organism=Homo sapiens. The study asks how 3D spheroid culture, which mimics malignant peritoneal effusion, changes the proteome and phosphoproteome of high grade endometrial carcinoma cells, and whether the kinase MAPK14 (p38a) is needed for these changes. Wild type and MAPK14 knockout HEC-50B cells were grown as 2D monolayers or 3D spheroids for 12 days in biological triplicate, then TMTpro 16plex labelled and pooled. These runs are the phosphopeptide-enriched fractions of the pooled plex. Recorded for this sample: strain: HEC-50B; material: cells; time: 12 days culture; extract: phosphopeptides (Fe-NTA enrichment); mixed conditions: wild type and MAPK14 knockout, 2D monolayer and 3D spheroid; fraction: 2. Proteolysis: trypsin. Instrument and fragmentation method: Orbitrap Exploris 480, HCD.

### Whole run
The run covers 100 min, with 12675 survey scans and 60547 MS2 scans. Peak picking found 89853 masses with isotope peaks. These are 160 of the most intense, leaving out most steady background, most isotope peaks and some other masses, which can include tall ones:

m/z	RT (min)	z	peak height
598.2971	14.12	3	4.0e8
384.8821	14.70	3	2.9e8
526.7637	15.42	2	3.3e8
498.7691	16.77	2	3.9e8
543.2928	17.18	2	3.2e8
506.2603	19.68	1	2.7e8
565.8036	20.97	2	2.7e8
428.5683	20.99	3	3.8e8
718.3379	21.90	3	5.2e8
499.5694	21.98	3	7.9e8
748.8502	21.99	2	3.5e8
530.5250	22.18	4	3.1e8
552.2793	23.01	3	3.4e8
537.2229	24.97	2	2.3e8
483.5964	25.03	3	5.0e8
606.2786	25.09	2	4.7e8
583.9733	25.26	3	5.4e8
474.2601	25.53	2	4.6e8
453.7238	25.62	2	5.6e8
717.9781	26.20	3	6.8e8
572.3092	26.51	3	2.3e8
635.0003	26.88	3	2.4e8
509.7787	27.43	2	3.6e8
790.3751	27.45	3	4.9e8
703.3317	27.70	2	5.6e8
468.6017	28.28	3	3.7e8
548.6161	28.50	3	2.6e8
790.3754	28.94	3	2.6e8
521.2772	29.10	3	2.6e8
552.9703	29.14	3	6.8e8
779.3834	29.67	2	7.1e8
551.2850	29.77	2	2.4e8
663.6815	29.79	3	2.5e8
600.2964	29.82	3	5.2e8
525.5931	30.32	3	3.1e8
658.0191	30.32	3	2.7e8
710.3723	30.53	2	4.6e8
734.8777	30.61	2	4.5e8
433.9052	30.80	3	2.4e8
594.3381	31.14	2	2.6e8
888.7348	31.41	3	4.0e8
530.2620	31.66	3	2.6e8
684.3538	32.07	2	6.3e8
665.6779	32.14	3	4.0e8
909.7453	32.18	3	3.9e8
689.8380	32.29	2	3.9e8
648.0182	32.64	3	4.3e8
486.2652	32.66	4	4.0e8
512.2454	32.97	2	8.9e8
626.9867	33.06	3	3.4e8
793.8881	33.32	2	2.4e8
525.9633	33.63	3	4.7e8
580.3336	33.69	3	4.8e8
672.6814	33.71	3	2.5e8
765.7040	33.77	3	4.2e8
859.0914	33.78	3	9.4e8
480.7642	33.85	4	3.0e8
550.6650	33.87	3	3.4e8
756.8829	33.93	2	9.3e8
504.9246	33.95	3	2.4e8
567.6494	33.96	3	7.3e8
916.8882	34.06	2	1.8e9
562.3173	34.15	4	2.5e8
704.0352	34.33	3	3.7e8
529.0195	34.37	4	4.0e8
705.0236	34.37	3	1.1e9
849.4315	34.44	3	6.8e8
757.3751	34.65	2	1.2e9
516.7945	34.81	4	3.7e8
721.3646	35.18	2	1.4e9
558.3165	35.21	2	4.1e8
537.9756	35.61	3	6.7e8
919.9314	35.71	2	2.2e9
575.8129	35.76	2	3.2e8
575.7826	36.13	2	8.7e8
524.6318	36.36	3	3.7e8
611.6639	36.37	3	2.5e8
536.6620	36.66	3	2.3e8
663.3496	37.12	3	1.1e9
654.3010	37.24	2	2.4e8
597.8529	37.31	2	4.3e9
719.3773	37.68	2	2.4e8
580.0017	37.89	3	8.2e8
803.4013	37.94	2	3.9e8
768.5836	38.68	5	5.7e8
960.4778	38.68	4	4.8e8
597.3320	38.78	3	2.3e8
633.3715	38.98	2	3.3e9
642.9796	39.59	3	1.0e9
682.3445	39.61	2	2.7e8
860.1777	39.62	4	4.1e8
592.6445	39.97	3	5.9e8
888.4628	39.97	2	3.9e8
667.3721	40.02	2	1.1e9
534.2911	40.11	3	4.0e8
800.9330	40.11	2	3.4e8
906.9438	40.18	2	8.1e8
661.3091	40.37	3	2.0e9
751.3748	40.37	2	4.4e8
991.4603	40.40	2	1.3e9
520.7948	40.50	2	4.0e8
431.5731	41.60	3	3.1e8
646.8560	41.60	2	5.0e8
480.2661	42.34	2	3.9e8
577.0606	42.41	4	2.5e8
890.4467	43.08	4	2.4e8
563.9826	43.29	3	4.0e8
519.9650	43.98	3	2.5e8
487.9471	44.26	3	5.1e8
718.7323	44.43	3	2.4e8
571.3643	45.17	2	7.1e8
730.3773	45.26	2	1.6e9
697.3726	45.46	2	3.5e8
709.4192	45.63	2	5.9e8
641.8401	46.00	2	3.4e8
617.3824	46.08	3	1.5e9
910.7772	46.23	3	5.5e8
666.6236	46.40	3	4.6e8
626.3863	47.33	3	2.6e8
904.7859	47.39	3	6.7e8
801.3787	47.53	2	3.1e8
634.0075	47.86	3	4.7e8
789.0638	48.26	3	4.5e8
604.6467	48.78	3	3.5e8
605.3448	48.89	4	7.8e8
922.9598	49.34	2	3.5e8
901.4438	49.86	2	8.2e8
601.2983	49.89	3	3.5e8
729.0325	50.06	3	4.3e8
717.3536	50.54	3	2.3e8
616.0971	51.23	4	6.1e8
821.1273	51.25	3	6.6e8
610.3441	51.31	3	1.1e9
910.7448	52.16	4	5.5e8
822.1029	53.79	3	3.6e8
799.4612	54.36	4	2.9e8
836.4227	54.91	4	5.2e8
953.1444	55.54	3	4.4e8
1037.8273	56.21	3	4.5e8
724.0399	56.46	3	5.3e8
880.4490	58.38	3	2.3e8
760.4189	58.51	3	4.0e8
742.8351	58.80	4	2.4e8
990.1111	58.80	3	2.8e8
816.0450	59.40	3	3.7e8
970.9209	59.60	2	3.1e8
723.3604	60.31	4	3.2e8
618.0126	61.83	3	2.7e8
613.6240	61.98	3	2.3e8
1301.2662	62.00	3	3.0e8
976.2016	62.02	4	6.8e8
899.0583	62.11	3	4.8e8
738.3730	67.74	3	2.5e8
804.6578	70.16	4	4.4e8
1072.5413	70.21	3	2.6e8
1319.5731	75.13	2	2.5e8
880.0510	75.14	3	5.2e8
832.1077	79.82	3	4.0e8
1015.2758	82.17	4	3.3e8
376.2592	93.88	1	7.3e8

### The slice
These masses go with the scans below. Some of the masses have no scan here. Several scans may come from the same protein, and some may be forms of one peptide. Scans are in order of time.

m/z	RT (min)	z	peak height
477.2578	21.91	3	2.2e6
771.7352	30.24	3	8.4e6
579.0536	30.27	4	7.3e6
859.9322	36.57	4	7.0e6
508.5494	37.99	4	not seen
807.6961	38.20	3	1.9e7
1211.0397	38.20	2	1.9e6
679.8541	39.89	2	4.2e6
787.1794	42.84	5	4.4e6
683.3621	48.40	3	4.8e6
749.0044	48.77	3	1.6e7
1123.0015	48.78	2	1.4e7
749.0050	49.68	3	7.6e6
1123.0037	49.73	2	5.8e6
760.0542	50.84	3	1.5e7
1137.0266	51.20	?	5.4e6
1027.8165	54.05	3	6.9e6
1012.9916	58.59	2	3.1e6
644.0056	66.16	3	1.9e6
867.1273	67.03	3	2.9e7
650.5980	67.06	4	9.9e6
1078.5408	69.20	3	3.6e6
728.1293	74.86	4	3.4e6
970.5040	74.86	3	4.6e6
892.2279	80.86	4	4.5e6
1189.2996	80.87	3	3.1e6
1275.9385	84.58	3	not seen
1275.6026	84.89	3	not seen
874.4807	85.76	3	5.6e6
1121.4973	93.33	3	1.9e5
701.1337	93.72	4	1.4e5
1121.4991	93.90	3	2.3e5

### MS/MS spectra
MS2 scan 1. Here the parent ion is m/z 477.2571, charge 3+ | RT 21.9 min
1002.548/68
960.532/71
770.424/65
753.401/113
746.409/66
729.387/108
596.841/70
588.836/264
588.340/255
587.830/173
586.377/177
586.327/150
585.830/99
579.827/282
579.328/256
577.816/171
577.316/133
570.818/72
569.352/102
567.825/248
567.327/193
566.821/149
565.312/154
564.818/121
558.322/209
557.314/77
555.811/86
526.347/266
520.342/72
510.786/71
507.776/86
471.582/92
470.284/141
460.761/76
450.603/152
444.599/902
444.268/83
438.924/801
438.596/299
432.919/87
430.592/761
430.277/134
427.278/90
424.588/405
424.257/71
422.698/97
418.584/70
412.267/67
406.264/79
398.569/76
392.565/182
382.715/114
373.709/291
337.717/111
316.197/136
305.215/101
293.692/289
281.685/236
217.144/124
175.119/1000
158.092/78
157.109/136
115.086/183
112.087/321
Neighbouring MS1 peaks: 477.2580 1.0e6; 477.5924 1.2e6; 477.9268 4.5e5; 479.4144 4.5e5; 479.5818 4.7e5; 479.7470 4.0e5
Fragment matches: 175.119 y1, 586.377 y5, 293.692 y5^2, 406.264 b1, 281.685 b2^2, 422.698 b4^2, 157.109 y1-H2O, 158.092 y1-NH3, 470.284 y4-NH3, 569.352 y5-NH3, 770.424 y7-H3PO4, 316.197 b3-H3PO4^2, 746.409 b4-H3PO4, 373.709 b4-H3PO4^2, 444.599 precursor-H3PO4^3, 471.582 precursor-NH3^3, 412.267 internal-VGVR, 112.087 imm. R-NH3, 305.215 cleaved tag
Best hit: [TMTpro]-TRS[Phospho]DVGVRR (confident, 99%)
From: Ras association domain-containing protein 2 (RASSF2, P50749)

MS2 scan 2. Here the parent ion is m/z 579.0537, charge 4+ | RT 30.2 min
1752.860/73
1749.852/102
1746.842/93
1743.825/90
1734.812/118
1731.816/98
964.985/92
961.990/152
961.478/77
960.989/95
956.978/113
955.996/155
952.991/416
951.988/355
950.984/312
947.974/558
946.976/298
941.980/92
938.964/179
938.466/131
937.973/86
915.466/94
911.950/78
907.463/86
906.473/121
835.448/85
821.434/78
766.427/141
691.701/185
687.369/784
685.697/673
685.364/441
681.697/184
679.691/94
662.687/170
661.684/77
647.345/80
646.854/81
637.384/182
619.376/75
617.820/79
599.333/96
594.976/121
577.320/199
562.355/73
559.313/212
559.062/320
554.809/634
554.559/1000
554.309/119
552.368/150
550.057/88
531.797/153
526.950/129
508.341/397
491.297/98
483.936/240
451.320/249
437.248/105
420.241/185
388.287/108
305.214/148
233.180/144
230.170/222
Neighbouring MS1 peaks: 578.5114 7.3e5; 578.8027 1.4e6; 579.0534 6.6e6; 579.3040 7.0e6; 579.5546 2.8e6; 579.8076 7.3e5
Fragment matches: 451.320 y1, 508.341 y2, 637.384 y3, 766.427 y4, 420.241 b1, 491.297 b3^2, 577.320 b5^2, 437.248 b6^3, 619.376 y3-H2O, 835.448 y5-H3PO4, 531.797 y7-H3PO4^2, 617.820 y9-H3PO4^2, 938.964 y11-NH3^2, 646.854 b6-NH3^2, 554.559 precursor-H3PO4^4, 305.214 cleaved tag, 554.809 precursor-H3PO4^4 iso1
Best hit: [TMTpro]-DK[TMTpro]EGDRAS[Phospho]EEGK[TMTpro] (confident, 99%)
From: E3 ubiquitin-protein ligase HUWE1 (HUWE1, Q7Z6Z7)

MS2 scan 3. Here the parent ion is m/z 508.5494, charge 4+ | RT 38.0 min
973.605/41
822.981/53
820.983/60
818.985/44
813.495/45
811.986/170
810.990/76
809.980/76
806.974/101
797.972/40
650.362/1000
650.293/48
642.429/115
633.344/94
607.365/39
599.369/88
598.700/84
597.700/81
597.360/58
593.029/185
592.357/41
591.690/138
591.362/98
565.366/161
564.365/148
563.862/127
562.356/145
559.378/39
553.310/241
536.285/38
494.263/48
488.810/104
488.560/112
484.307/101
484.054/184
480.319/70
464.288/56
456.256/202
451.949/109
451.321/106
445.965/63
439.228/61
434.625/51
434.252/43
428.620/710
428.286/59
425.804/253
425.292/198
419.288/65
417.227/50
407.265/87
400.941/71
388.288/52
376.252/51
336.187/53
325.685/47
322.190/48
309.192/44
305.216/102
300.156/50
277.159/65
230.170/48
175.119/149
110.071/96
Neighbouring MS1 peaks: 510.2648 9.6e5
Fragment matches: 175.119 y1, 456.256 y4, 553.310 y5, 277.159 y5^2, 650.362 y6, 325.685 y6^2, 425.804 b2^2, 400.941 b5^3, 439.228 y4-NH3, 536.285 y5-NH3, 642.429 b6-H3PO4^2, 484.054 precursor-H3PO4^4, 305.216 cleaved tag, 484.307 precursor-H3PO4^4 iso1
Best hit: [TMTpro]-LK[TMTpro]PPRT[Phospho]PPPPSR (confident, 99%)
From: Kinase suppressor of Ras 1 (KSR1, Q8IVT5)

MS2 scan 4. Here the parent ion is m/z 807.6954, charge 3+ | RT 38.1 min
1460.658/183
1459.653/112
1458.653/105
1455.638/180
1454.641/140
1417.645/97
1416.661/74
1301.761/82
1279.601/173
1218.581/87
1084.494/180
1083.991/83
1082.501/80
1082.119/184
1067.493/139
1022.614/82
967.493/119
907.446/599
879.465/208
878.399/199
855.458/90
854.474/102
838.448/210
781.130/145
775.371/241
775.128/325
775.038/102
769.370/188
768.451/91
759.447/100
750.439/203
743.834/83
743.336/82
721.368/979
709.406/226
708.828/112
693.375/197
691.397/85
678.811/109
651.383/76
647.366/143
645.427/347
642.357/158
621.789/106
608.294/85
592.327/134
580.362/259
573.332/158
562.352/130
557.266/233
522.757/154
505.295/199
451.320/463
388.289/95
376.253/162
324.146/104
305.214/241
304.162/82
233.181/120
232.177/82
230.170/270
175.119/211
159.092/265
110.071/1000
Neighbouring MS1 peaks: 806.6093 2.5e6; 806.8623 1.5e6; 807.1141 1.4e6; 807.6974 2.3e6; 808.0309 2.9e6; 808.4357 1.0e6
Fragment matches: 451.320 y1, 580.362 y2, 709.406 y3, 838.448 y4, 967.493 y5, 376.253 b1, 505.295 b2, 592.327 b3, 721.368 b4, 907.446 b5, 522.757 b6^2, 562.352 y2-H2O, 691.397 y3-H2O, 1279.601 y8-H3PO4, 1416.661 y9-H3PO4, 708.828 y9-H3PO4^2, 557.266 b7-H3PO4^2, 621.789 b8-H3PO4^2, 678.811 b9-H3PO4^2, 743.336 b10-H3PO4^2, 693.375 a4, 775.038 precursor-H3PO4^3, 324.146 internal-WH, 110.071 imm. H, 159.092 imm. W, 305.214 cleaved tag, 743.834 b10-H3PO4^2 iso1, 775.371 precursor-H3PO4^3 iso1
Best hit: [TMTpro]-AESEWHS[Phospho]ENEEEEK[TMTpro] (confident, 99%)
From: Nucleosome assembly protein 1-like 4 (NAP1L4, Q99733)

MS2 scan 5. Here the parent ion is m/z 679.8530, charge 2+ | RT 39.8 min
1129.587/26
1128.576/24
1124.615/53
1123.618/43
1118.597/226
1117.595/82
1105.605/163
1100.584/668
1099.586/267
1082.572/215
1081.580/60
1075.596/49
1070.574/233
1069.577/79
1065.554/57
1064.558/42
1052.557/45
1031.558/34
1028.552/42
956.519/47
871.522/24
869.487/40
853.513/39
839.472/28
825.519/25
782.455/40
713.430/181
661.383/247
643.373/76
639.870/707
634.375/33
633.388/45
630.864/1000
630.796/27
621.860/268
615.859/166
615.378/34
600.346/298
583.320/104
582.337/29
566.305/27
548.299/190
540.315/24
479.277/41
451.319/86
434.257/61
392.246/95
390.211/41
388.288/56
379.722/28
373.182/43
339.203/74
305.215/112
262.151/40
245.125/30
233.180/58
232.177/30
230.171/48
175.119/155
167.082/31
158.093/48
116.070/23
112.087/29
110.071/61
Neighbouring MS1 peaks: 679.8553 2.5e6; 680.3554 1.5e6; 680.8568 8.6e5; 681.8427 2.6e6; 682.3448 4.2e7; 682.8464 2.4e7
Fragment matches: 175.119 y1, 262.151 y2, 390.211 y3, 600.346 y5, 713.430 y6, 392.246 b1, 479.277 b2, 158.093 y1-NH3, 245.125 y2-NH3, 373.182 y3-NH3, 582.337 y5-H2O, 583.320 y5-NH3, 782.455 y7-H3PO4, 869.487 y8-H3PO4, 548.299 b3-H3PO4, 661.383 b4-H3PO4, 871.522 b6-H3PO4, 630.864 precursor-H3PO4^2, 339.203 internal-PLQ, 112.087 imm. R-NH3, 305.215 cleaved tag
Best hit: [TMTpro]-SSS[Phospho]LPLQSR (confident, 99%)
From: E3 ubiquitin-protein ligase HUWE1 (HUWE1, Q7Z6Z7)

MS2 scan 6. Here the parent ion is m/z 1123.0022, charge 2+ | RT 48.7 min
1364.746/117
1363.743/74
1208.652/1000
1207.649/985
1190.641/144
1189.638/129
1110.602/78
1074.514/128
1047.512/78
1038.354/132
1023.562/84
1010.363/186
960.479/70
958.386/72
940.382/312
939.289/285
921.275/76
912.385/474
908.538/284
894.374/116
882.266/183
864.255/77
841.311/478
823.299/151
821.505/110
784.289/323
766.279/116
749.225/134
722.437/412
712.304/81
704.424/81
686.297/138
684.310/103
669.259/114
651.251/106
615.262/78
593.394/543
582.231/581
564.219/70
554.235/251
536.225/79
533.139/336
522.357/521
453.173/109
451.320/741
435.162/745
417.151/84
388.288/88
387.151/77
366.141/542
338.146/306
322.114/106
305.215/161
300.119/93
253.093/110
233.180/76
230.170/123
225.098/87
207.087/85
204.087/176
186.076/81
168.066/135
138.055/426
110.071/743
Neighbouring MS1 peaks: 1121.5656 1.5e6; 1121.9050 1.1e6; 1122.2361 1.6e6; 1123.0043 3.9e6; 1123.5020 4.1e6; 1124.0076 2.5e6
Fragment matches: 451.320 y1, 522.357 y2, 593.394 y3, 722.437 y4, 821.505 y5, 908.538 y6, 1023.562 y7, 1110.602 y8, 1207.649 y9, 1363.743 y11, 366.141 b3, 533.139 b4, 882.266 b7, 939.289 b8, 1038.354 b9, 704.424 y4-H2O, 1189.638 y9-H2O, 435.162 b4-H3PO4, 582.231 b5-H3PO4, 669.259 b6-H3PO4, 749.225 b6-H2O, 784.289 b7-H3PO4, 864.255 b7-H2O, 841.311 b8-H3PO4, 921.275 b8-H2O, 940.382 b9-H3PO4, 338.146 a3, 1010.363 a9, 225.098 internal-DH-CO, 253.093 internal-DH, 300.119 internal-PSD, 387.151 internal-PSDS, 615.262 internal-PSDSVE, 110.071 imm. H, 305.215 cleaved tag, 1190.641 y9-H2O iso1, 1208.652 y9 iso1, 1364.746 y11 iso1
Best hit: [Acetyl]-ADHS[Phospho]FSDGVPSDSVEAAK[TMTpro] (fairly confident, 95%); [Acetyl]-ADHSFS[Phospho]DGVPSDSVEAAK[TMTpro] (doubtful, 5%)
The doubt is over which residue is modified.
From: Nucleosome assembly protein 1-like 4 (NAP1L4, Q99733)

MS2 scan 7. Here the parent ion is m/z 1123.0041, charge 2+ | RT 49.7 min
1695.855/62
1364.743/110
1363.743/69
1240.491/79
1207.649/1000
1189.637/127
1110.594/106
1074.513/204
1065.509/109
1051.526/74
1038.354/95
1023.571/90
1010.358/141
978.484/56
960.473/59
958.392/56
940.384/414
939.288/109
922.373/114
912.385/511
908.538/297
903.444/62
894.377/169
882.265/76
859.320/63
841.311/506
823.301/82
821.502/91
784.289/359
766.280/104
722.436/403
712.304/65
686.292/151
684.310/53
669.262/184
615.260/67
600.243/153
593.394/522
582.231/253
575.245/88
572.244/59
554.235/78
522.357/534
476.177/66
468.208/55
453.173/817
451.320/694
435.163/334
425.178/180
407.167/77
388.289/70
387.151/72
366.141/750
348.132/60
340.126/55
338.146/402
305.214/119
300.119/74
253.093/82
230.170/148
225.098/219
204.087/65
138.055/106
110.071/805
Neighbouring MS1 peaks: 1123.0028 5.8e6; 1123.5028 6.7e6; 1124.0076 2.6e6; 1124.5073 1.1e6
Same precursor as scan 6. A modification may sit on another residue here, which would move the fragments between the two sites. Shared peaks include scan 6's y3, y4, y5, y6, y7, y8, y9 and y11.
Fragment matches: 451.320 y1, 522.357 y2, 593.394 y3, 722.436 y4, 821.502 y5, 908.538 y6, 1023.571 y7, 1110.594 y8, 1207.649 y9, 1363.743 y11, 366.141 b3, 453.173 b4, 600.243 b5, 882.265 b7, 939.288 b8, 1038.354 b9, 1189.637 y9-H2O, 348.132 b3-H2O, 435.163 b4-H2O, 582.231 b5-H2O, 669.262 b6-H3PO4, 784.289 b7-H3PO4, 841.311 b8-H3PO4, 940.384 b9-H3PO4, 338.146 a3, 425.178 a4, 572.244 a5, 1010.358 a9, 225.098 internal-HS, 253.093 internal-DH, 300.119 internal-PSD, 340.126 internal-DHS, 387.151 internal-PSDS, 615.260 internal-PSDSVE, 110.071 imm. H, 305.214 cleaved tag, 1364.743 y11 iso1
Best hit: [Acetyl]-ADHSFS[Phospho]DGVPSDSVEAAK[TMTpro] (confident, 99%)
From: Nucleosome assembly protein 1-like 4 (NAP1L4, Q99733)

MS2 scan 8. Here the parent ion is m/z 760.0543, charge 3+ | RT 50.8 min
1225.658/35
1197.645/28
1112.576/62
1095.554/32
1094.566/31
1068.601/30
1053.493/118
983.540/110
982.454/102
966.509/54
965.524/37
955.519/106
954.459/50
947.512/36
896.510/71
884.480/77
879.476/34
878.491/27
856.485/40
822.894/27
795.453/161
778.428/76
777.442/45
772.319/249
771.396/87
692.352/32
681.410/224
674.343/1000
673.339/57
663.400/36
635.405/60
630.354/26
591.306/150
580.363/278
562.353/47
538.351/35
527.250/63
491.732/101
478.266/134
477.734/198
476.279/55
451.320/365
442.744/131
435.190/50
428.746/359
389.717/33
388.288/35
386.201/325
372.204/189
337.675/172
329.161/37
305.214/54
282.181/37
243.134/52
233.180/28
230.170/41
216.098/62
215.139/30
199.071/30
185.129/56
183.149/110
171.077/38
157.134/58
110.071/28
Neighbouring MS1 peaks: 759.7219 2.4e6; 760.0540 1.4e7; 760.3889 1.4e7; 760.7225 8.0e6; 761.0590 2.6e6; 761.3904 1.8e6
Fragment matches: 451.320 y1, 580.363 y2, 681.410 y3, 795.453 y4, 983.540 y6, 1112.576 y7, 1225.658 y8, 476.279 b2, 591.306 b3, 772.319 b4, 982.454 b6, 1053.493 b7, 562.353 y2-H2O, 663.400 y3-H2O, 777.442 y4-H2O, 778.428 y4-NH3, 389.717 y4-NH3^2, 878.491 y5-H2O, 879.476 y5-NH3, 965.524 y6-H2O, 966.509 y6-NH3, 1094.566 y7-H2O, 1095.554 y7-NH3, 674.343 b4-H3PO4, 771.396 b5-H3PO4, 884.480 b6-H3PO4, 955.519 b7-H3PO4, 1068.601 b8-H3PO4, 1197.645 b9-H3PO4, 954.459 a6, 157.134 internal-LA-CO, 185.129 internal-LA, 215.139 internal-LE-CO, 216.098 internal-TN, 243.134 internal-LE, 282.181 internal-PLA, 305.214 cleaved tag
Best hit: [TMTpro]-GNDT[Phospho]PLALESTNTEK[TMTpro] (confident, 99%)
From: E3 ubiquitin-protein ligase HUWE1 (HUWE1, Q7Z6Z7)

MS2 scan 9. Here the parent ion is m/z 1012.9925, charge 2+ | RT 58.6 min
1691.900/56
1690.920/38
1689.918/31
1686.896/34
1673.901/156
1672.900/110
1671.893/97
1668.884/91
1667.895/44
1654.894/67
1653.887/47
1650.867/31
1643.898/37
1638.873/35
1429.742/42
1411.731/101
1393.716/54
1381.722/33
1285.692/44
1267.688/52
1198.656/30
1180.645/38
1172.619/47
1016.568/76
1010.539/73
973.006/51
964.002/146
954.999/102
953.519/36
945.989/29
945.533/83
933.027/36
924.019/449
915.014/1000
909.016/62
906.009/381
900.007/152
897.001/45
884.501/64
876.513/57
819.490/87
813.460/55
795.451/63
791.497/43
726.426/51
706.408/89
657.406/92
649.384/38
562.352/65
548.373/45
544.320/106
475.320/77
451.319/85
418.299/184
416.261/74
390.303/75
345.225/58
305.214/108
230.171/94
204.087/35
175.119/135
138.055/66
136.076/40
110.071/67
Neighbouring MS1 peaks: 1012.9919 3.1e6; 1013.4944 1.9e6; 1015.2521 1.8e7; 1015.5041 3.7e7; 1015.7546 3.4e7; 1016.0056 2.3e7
Fragment matches: 175.119 y1, 345.225 y3, 416.261 y4, 544.320 y5, 657.406 y6, 418.299 b1, 475.320 b2, 562.352 b3, 649.384 b4, 706.408 b5, 819.490 b6, 876.513 b7, 726.426 y7-H3PO4, 813.460 y8-H3PO4, 884.501 y9-H3PO4, 945.533 b8-H3PO4, 1016.568 b9-H3PO4, 390.303 a1, 791.497 a6, 964.002 precursor-H3PO4^2, 305.214 cleaved tag
Best hit: [TMTpro]-LGSSGLGS[Phospho]ASS[Phospho]IQAAVR (fairly confident, 90%); [TMTpro]-LGSSGLGS[Phospho]AS[Phospho]SIQAAVR (doubtful, 5%)
The doubt is over which residue is modified.
From: E3 ubiquitin-protein ligase HUWE1 (HUWE1, Q7Z6Z7)

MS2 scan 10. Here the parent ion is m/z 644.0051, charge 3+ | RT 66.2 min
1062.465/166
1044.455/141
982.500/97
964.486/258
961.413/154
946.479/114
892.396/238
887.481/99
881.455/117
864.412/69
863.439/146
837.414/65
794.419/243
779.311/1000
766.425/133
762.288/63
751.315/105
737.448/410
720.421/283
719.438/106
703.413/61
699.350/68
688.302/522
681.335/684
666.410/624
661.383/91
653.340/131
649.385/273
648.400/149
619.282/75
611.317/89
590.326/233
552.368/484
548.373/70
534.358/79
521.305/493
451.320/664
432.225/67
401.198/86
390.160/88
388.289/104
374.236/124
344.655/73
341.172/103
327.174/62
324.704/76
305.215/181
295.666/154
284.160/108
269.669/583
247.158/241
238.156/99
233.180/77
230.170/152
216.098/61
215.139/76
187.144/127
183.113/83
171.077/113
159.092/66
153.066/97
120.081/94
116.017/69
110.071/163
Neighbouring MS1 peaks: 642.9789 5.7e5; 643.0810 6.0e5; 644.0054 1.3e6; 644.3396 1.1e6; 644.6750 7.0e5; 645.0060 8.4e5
Fragment matches: 451.320 y1, 552.368 y2, 666.410 y3, 737.448 y4, 619.282 b2, 779.311 b3, 892.396 b4, 534.358 y2-H2O, 648.400 y3-H2O, 649.385 y3-NH3, 324.704 y3-H2O^2, 719.438 y4-H2O, 720.421 y4-NH3, 521.305 b2-H3PO4, 681.335 b3-H3PO4, 794.419 b4-H3PO4, 881.455 b5-H3PO4, 961.413 b5-H2O, 982.500 b6-H3PO4, 1062.465 b6-H2O, 751.315 a3, 187.144 internal-TL-CO, 215.139 internal-TL, 216.098 internal-NT, 120.081 imm. F, 305.215 cleaved tag
Best hit: [TMTpro]-S[Phospho]FC[Carbamidomethyl]ISTLANTK[TMTpro] (confident, 99%)
From: Cell division cycle-associated protein 2 (CDCA2, Q69YH5)

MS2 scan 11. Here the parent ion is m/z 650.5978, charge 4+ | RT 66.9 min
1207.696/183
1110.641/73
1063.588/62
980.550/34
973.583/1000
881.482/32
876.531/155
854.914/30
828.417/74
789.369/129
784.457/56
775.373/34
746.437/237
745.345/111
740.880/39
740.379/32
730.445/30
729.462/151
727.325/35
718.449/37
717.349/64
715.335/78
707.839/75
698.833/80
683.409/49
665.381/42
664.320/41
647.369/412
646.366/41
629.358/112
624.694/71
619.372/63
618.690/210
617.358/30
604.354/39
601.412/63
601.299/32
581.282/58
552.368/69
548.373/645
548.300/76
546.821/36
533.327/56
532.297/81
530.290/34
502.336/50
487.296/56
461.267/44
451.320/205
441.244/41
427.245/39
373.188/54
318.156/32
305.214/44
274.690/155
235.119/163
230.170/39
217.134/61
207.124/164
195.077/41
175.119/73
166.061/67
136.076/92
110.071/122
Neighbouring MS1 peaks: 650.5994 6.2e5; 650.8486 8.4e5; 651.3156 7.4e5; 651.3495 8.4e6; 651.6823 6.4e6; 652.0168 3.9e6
Fragment matches: 451.320 y1, 548.373 y2, 274.690 y2^2, 533.327 b2, 647.369 b3, 746.437 b4, 980.550 b6, 581.282 b7^2, 854.914 b12^2, 629.358 b3-H2O, 1063.588 b7-H3PO4, 532.297 b7-H3PO4^2, 664.320 b9-H2O^2, 707.839 b10-H2O^2, 789.369 b11-H2O^2, 619.372 a3, 110.071 imm. H, 136.076 imm. Y, 305.214 cleaved tag
Best hit: [TMTpro]-LDNVPHT[Phospho]PSSYIETLPK[TMTpro] (fairly confident, 95%)
From: Nucleosome assembly protein 1-like 4 (NAP1L4, Q99733)

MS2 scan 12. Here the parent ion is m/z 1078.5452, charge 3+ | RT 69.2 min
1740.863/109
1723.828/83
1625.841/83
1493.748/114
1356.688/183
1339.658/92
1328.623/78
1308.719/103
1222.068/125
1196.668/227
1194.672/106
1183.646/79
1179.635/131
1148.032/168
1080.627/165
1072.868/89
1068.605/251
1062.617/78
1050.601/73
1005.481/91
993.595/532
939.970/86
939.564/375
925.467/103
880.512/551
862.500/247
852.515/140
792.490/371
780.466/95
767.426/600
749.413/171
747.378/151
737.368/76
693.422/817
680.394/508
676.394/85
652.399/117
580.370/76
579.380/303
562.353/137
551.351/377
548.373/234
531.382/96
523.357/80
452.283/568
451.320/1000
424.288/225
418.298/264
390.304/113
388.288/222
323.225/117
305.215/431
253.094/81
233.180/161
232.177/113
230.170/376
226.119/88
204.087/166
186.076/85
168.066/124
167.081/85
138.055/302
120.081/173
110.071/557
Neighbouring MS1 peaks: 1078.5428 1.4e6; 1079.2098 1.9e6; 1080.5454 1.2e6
Fragment matches: 451.320 y1, 579.380 y2, 693.422 y3, 792.490 y4, 939.564 y5, 1068.605 y6, 1196.668 y7, 1356.688 y8, 1493.748 y9, 747.378 y9^2, 452.283 b1, 551.351 b2, 680.394 b3, 767.426 b4, 880.512 b5, 993.595 b6, 1080.627 b7, 1194.672 b8, 1308.719 b9, 1625.841 b12, 1740.863 b13, 1148.032 b17^2, 562.353 y2-NH3, 676.394 y3-NH3, 1050.601 y6-H2O, 1179.635 y7-NH3, 1339.658 y8-NH3, 749.413 b4-H2O, 862.500 b5-H2O, 1062.617 b7-H2O, 424.288 a1, 523.357 a2, 652.399 a3, 852.515 a5, 1072.868 precursor-NH3^3, 253.094 internal-DH, 110.071 imm. H, 120.081 imm. F, 305.215 cleaved tag
Best hit: [TMTpro]-FVESILSNNTTDDHC[Carbamidomethyl]QEFVNQK[TMTpro] (fairly confident, 90%)
From: E3 ubiquitin-protein ligase HUWE1 (HUWE1, Q7Z6Z7)

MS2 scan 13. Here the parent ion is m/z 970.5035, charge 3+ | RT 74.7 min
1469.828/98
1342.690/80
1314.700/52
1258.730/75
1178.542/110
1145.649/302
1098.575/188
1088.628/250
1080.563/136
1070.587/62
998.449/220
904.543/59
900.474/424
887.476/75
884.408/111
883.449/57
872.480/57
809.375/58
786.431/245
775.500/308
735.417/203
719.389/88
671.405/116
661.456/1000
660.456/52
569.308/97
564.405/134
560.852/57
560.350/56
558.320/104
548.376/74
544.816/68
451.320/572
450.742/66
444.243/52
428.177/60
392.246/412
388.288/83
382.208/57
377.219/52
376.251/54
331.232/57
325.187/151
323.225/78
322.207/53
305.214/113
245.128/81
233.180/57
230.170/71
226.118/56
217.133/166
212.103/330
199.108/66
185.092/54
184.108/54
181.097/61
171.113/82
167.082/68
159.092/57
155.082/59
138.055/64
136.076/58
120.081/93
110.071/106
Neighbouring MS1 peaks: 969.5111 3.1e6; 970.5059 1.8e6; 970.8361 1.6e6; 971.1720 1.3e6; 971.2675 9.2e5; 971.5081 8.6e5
Fragment matches: 451.320 y1, 564.405 y2, 661.456 y3, 331.232 y3^2, 775.500 y4, 904.543 y5, 1088.628 y7, 544.816 y7^2, 1145.649 y8, 1258.730 y9, 1469.828 y11, 735.417 y11^2, 392.246 b1, 884.408 b5, 998.449 b6, 558.320 b3-H3PO4, 671.405 b4-H3PO4, 786.431 b5-H3PO4, 900.474 b6-H3PO4, 1098.575 b8-H3PO4, 1178.542 b8-H2O, 1342.690 b10-H3PO4, 155.082 internal-GP, 167.082 internal-PS-H2O, 171.113 internal-LG, 181.097 internal-PT-H2O, 184.108 internal-NP-CO, 185.092 internal-PS, 199.108 internal-PT, 212.103 internal-NP, 217.133 internal-PF-CO, 245.128 internal-PF, 325.187 internal-PNL, 382.208 internal-PNLG, 428.177 internal-DNPT, 569.308 internal-PFPNL, 120.081 imm. F, 305.214 cleaved tag
Best hit: [TMTpro]-SPS[Phospho]LDNPTPFPNLGPSENPLK[TMTpro] (fairly confident, 95%)
From: Interferon regulatory factor 3 (IRF3, Q14653)

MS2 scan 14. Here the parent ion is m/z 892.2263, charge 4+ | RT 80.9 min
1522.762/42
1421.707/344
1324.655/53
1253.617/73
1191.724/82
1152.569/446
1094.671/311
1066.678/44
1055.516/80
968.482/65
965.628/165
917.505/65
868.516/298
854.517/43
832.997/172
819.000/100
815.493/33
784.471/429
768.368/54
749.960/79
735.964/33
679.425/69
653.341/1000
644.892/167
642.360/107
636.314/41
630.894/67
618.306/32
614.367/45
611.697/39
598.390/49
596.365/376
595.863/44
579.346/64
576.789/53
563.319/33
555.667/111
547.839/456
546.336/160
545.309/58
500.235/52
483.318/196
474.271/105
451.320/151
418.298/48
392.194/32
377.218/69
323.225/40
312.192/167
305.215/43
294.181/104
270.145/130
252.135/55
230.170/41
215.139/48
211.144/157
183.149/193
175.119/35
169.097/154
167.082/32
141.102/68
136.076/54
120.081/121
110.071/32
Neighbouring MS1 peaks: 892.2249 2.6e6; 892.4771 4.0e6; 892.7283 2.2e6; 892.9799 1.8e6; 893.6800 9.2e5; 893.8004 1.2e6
Fragment matches: 175.119 y1, 653.341 y5, 768.368 y6, 968.482 y8, 1055.516 y9, 1152.569 y10, 576.789 y10^2, 1253.617 y11, 1324.655 y12, 1421.707 y13, 1522.762 y14, 418.298 b1, 965.628 b3, 483.318 b3^2, 1094.671 b4, 547.839 b4^2, 1191.724 b5, 596.365 b5^2, 644.892 b6^2, 749.960 b8^2, 917.505 b11^2, 392.194 y3-NH3, 636.314 y5-NH3, 618.306 y11-H2O^2, 784.471 b9-H3PO4^2, 832.997 b10-H3PO4^2, 868.516 b11-H3PO4^2, 1066.678 a4, 141.102 internal-PA-CO, 169.097 internal-PA, 183.149 internal-PL-CO, 211.144 internal-PL, 215.139 internal-LT, 252.135 internal-TPA-H2O, 270.145 internal-TPA, 294.181 internal-PLT-H2O, 312.192 internal-PLT, 500.235 internal-PSSLD, 120.081 imm. F, 305.215 cleaved tag
Best hit: [TMTpro]-IK[TMTpro]DEPPPLS[Phospho]PAPLTPATPSSLDPFFSR (confident, 99%)
From: E3 ubiquitin-protein ligase HUWE1 (HUWE1, Q7Z6Z7)

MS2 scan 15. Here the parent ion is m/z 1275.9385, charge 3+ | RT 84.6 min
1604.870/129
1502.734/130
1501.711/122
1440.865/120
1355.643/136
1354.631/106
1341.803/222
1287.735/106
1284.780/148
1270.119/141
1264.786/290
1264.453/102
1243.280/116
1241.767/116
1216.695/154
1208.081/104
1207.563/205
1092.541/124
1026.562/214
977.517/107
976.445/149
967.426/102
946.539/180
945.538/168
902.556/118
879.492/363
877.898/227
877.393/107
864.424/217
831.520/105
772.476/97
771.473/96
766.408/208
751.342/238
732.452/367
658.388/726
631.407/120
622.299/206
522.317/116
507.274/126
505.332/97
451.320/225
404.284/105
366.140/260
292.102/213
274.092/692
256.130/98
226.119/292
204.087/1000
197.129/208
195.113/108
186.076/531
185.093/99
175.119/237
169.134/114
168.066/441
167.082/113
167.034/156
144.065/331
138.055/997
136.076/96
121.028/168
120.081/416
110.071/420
Fragment matches: 175.119 y1, 658.388 y6, 771.473 y7, 945.538 y9, 1216.695 y12, 1287.735 y13, 507.274 b2, 622.299 b3, 751.342 b4, 864.424 b5, 977.517 b6, 1092.541 b7, 1207.563 b8, 1354.631 b9, 1501.711 b10, 877.393 b12^2, 110.071 imm. H, 120.081 imm. F, 772.476 y7 iso1, 877.898 b12^2 iso1, 946.539 y9 iso1, 1355.643 b9 iso1
Best hit: [TMTpro]-SDDELLDDFFHDQSTATS[Phospho]QAGTLSSIPTALTR at M+2 (doubtful, 35%); [TMTpro]-SDDELLDDFFHDQS[Phospho]TATSQAGTLSSIPTALTR at M+2 (doubtful, 30%); [TMTpro]-SDDELLDDFFHDQST[Phospho]ATSQAGTLSSIPTALTR at M+2 (doubtful, 15%); [TMTpro]-SDDELLDDFFHDQSTAT[Phospho]SQAGTLSSIPTALTR at M+2 (doubtful, 15%)
The doubt is over which residue is modified.
From: E3 ubiquitin-protein ligase HUWE1 (HUWE1, Q7Z6Z7)

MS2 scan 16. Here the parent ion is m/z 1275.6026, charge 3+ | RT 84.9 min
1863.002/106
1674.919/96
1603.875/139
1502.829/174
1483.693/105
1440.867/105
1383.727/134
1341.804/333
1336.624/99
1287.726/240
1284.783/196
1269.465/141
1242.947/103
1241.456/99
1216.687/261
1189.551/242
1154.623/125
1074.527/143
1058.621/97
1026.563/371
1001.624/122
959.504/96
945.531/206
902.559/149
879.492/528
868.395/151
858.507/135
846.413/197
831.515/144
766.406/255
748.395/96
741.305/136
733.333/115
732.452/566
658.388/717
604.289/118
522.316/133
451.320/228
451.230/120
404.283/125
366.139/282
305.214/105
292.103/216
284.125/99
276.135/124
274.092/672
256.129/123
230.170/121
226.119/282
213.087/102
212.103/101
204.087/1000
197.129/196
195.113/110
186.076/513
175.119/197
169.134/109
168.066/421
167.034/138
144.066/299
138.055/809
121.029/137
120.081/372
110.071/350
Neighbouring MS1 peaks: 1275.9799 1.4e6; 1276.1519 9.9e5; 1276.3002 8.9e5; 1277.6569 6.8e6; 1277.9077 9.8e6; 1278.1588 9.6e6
Fragment matches: 175.119 y1, 658.388 y6, 858.507 y8, 945.531 y9, 1058.621 y10, 1216.687 y12, 1287.726 y13, 1502.829 y15, 1603.875 y16, 1674.919 y17, 1863.002 y19, 604.289 b3-H3PO4, 733.333 b4-H3PO4, 846.413 b5-H3PO4, 959.504 b6-H3PO4, 1074.527 b7-H3PO4, 1189.551 b8-H3PO4, 1336.624 b9-H3PO4, 1483.693 b10-H3PO4, 868.395 b12-H3PO4^2, 110.071 imm. H, 120.081 imm. F, 305.214 cleaved tag
Best hit: [TMTpro]-S[Phospho]DDELLDDFFHDQSTATSQAGTLSSIPTALTR at M+1 (confident, 98%)
From: E3 ubiquitin-protein ligase HUWE1 (HUWE1, Q7Z6Z7)

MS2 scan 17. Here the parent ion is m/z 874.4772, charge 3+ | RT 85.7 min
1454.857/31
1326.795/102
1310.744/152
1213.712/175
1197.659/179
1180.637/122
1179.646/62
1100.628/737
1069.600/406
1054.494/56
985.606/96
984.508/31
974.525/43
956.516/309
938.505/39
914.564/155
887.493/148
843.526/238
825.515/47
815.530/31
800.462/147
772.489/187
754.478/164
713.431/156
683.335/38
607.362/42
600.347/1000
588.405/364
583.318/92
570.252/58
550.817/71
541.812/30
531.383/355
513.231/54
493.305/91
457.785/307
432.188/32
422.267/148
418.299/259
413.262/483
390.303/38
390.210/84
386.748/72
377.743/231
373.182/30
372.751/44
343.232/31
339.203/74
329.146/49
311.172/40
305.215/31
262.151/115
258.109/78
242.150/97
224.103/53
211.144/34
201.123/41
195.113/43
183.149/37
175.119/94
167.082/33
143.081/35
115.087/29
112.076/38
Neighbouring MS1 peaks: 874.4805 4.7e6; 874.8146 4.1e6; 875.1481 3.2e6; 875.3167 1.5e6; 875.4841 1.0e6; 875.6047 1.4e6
Against scan 5, this peptide measures about 1262.72 Da heavier. Recurring here: scan 5's y1, y2, y3, y5 and y6.
Fragment matches: 175.119 y1, 262.151 y2, 390.210 y3, 600.347 y5, 713.431 y6, 800.462 y7, 887.493 y8, 1054.494 y9, 418.299 b1, 531.383 b2, 588.405 b3, 772.489 b5, 843.526 b6, 914.564 b7, 985.606 b8, 1100.628 b9, 1213.712 b10, 1326.795 b11, 1454.857 b12, 373.182 y3-NH3, 583.318 y5-NH3, 956.516 y9-H3PO4, 1069.600 y10-H3PO4, 1197.659 y11-H3PO4, 1310.744 y12-H3PO4, 754.478 b5-H2O, 825.515 b6-H2O, 390.303 a1, 815.530 a6, 115.087 internal-AA-CO, 143.081 internal-AA, 183.149 internal-LP-CO, 201.123 internal-SL, 211.144 internal-LP, 242.150 internal-LQ, 258.109 internal-AAD, 329.146 internal-AAAD, 339.203 internal-PLQ, 513.231 internal-PSAAAD, 305.215 cleaved tag
Best hit: [TMTpro]-LLGPSAAADILQLS[Phospho]SSLPLQSR (fairly confident, 95%)
From: E3 ubiquitin-protein ligase HUWE1 (HUWE1, Q7Z6Z7)

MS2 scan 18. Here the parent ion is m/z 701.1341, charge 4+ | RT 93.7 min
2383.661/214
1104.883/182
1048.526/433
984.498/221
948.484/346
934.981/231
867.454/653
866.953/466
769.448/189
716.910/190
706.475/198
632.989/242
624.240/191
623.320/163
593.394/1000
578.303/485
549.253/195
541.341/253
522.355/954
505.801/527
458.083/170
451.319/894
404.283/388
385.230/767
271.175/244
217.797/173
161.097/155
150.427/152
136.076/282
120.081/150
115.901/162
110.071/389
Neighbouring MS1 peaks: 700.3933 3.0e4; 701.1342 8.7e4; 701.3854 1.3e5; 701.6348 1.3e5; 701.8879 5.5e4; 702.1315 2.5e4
Fragment matches: 451.319 y1, 522.355 y2, 593.394 y3, 706.475 y4, 404.283 b1, 541.341 b2, 271.175 b2^2, 769.448 b4, 385.230 b4^2, 505.801 b6^2, 866.953 b13^2, 578.303 b13^3, 948.484 b14^2, 1048.526 b16^2, 110.071 imm. H, 136.076 imm. Y, 867.454 b13^2 iso1
Best hit: [TMTpro]-VHLDIQVGEHANDYAEIAAK[TMTpro] (confident, 99%)
From: Transmembrane emp24 domain-containing protein 9 (TMED9, Q9BVK6)

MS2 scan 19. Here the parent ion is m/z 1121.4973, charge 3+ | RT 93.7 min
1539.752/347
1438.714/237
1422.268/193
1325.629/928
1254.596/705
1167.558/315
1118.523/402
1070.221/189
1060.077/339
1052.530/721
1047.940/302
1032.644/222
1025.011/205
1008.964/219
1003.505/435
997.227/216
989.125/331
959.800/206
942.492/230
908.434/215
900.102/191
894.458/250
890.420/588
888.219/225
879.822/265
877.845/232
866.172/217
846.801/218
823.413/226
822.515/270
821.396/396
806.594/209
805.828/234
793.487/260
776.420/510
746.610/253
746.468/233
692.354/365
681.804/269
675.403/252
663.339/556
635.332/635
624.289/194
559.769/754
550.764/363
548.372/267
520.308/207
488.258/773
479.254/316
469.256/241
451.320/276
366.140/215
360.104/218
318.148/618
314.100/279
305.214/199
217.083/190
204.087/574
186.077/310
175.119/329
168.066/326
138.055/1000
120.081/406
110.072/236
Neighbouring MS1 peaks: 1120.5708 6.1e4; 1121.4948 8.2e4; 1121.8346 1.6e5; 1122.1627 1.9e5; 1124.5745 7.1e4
Fragment matches: 175.119 y1, 469.256 y3, 663.339 y5, 776.420 y6, 1052.530 y8, 1167.558 y9, 1254.596 y10, 1325.629 y11, 1438.714 y12, 1539.752 y13, 908.434 y15^2, 520.308 b3, 635.332 b4, 692.354 b5, 821.396 b6, 890.420 b7-H3PO4, 1003.505 b8-H3PO4, 1118.523 b9-H3PO4, 360.104 internal-DED, 110.072 imm. H, 120.081 imm. F, 305.214 cleaved tag
Best hit: [TMTpro]-ASGDGES[Phospho]LDEDSEFTLASDFEIGHFFR (confident, 98%)
From: Nucleosome assembly protein 1-like 4 (NAP1L4, Q99733)

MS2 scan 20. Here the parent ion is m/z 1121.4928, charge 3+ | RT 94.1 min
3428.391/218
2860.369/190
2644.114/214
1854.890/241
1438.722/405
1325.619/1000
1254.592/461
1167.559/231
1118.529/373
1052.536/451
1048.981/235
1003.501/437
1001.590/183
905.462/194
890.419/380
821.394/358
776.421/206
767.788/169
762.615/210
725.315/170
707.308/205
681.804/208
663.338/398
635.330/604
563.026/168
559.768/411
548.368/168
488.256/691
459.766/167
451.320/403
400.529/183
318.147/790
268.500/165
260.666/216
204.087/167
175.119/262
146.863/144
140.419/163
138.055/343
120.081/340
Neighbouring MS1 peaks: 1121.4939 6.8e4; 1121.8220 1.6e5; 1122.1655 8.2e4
Same precursor as scan 19 and at about the same time. Shared peaks include that scan's y1, y5, y6, y8, y9, y10, y11 and y12.
Fragment matches: 175.119 y1, 663.338 y5, 776.421 y6, 905.462 y7, 1052.536 y8, 1167.559 y9, 1254.592 y10, 1325.619 y11, 1438.722 y12, 635.330 b4, 821.394 b6, 890.419 b7-H3PO4, 1003.501 b8-H3PO4, 1118.529 b9-H3PO4, 120.081 imm. F
Best hit: [TMTpro]-ASGDGES[Phospho]LDEDSEFTLASDFEIGHFFR (confident, 99%)
From: Nucleosome assembly protein 1-like 4 (NAP1L4, Q99733)

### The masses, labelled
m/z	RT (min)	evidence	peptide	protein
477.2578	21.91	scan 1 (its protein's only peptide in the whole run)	[TMTpro]-TRS[Phospho]DVGVRR	RASSF2 (rests on one peptide)
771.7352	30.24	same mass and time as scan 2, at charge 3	[TMTpro]-DK[TMTpro]EGDRAS[Phospho]EEGK[TMTpro]	HUWE1
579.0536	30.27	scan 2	[TMTpro]-DK[TMTpro]EGDRAS[Phospho]EEGK[TMTpro]	HUWE1
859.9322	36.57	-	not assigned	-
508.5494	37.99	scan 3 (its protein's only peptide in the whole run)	[TMTpro]-LK[TMTpro]PPRT[Phospho]PPPPSR	KSR1 (rests on one peptide)
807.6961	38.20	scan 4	[TMTpro]-AESEWHS[Phospho]ENEEEEK[TMTpro]	NAP1L4
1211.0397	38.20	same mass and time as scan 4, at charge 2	[TMTpro]-AESEWHS[Phospho]ENEEEEK[TMTpro]	NAP1L4
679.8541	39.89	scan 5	[TMTpro]-SSS[Phospho]LPLQSR	HUWE1
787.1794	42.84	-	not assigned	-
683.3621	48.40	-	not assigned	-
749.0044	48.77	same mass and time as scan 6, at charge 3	[Acetyl]-ADHS[Phospho]FSDGVPSDSVEAAK[TMTpro] (site uncertain)	NAP1L4
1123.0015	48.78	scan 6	[Acetyl]-ADHS[Phospho]FSDGVPSDSVEAAK[TMTpro] (site uncertain)	NAP1L4
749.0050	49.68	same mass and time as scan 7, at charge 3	[Acetyl]-ADHSFS[Phospho]DGVPSDSVEAAK[TMTpro]	NAP1L4
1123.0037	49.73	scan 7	[Acetyl]-ADHSFS[Phospho]DGVPSDSVEAAK[TMTpro]	NAP1L4
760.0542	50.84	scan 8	[TMTpro]-GNDT[Phospho]PLALESTNTEK[TMTpro]	HUWE1
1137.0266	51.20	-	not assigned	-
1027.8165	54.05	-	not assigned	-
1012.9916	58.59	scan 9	[TMTpro]-LGSSGLGS[Phospho]ASS[Phospho]IQAAVR (site uncertain)	HUWE1
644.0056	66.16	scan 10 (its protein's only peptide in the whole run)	[TMTpro]-S[Phospho]FC[Carbamidomethyl]ISTLANTK[TMTpro]	CDCA2 (rests on one peptide)
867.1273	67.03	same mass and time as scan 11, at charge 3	[TMTpro]-LDNVPHT[Phospho]PSSYIETLPK[TMTpro]	NAP1L4
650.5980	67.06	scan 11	[TMTpro]-LDNVPHT[Phospho]PSSYIETLPK[TMTpro]	NAP1L4
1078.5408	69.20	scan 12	[TMTpro]-FVESILSNNTTDDHC[Carbamidomethyl]QEFVNQK[TMTpro]	HUWE1
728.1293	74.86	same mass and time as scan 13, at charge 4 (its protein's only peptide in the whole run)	[TMTpro]-SPS[Phospho]LDNPTPFPNLGPSENPLK[TMTpro]	IRF3 (rests on one peptide)
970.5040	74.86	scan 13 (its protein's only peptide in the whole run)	[TMTpro]-SPS[Phospho]LDNPTPFPNLGPSENPLK[TMTpro]	IRF3 (rests on one peptide)
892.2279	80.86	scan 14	[TMTpro]-IK[TMTpro]DEPPPLS[Phospho]PAPLTPATPSSLDPFFSR	HUWE1
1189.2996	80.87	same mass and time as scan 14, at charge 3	[TMTpro]-IK[TMTpro]DEPPPLS[Phospho]PAPLTPATPSSLDPFFSR	HUWE1
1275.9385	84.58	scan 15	[TMTpro]-SDDELLDDFFHDQSTATS[Phospho]QAGTLSSIPTALTR at M+2 (site uncertain)	HUWE1
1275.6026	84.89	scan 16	[TMTpro]-S[Phospho]DDELLDDFFHDQSTATSQAGTLSSIPTALTR at M+1	HUWE1
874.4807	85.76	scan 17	[TMTpro]-LLGPSAAADILQLS[Phospho]SSLPLQSR	HUWE1
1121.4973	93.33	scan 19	[TMTpro]-ASGDGES[Phospho]LDEDSEFTLASDFEIGHFFR	NAP1L4
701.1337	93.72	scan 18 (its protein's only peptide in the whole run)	[TMTpro]-VHLDIQVGEHANDYAEIAAK[TMTpro]	TMED9 (rests on one peptide)
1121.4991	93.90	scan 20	[TMTpro]-ASGDGES[Phospho]LDEDSEFTLASDFEIGHFFR	NAP1L4

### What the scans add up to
- Scans 2, 5, 8, 9, 12, 14, 15, 16 and 17: 8 peptides of E3 ubiquitin-protein ligase HUWE1 (HUWE1, Q7Z6Z7). These scans cover residues 776-797, 1719-1733, 2045-2056, 2580-2601, 2619-2650, 3750-3766 and 3911-3937 of its 4374 residues.
- Scans 4, 6, 7, 11, 19 and 20: 4 peptides of Nucleosome assembly protein 1-like 4 (NAP1L4, Q99733). These scans cover residues 2-19, 45-61, 119-132 and 298-324 of its 375 residues.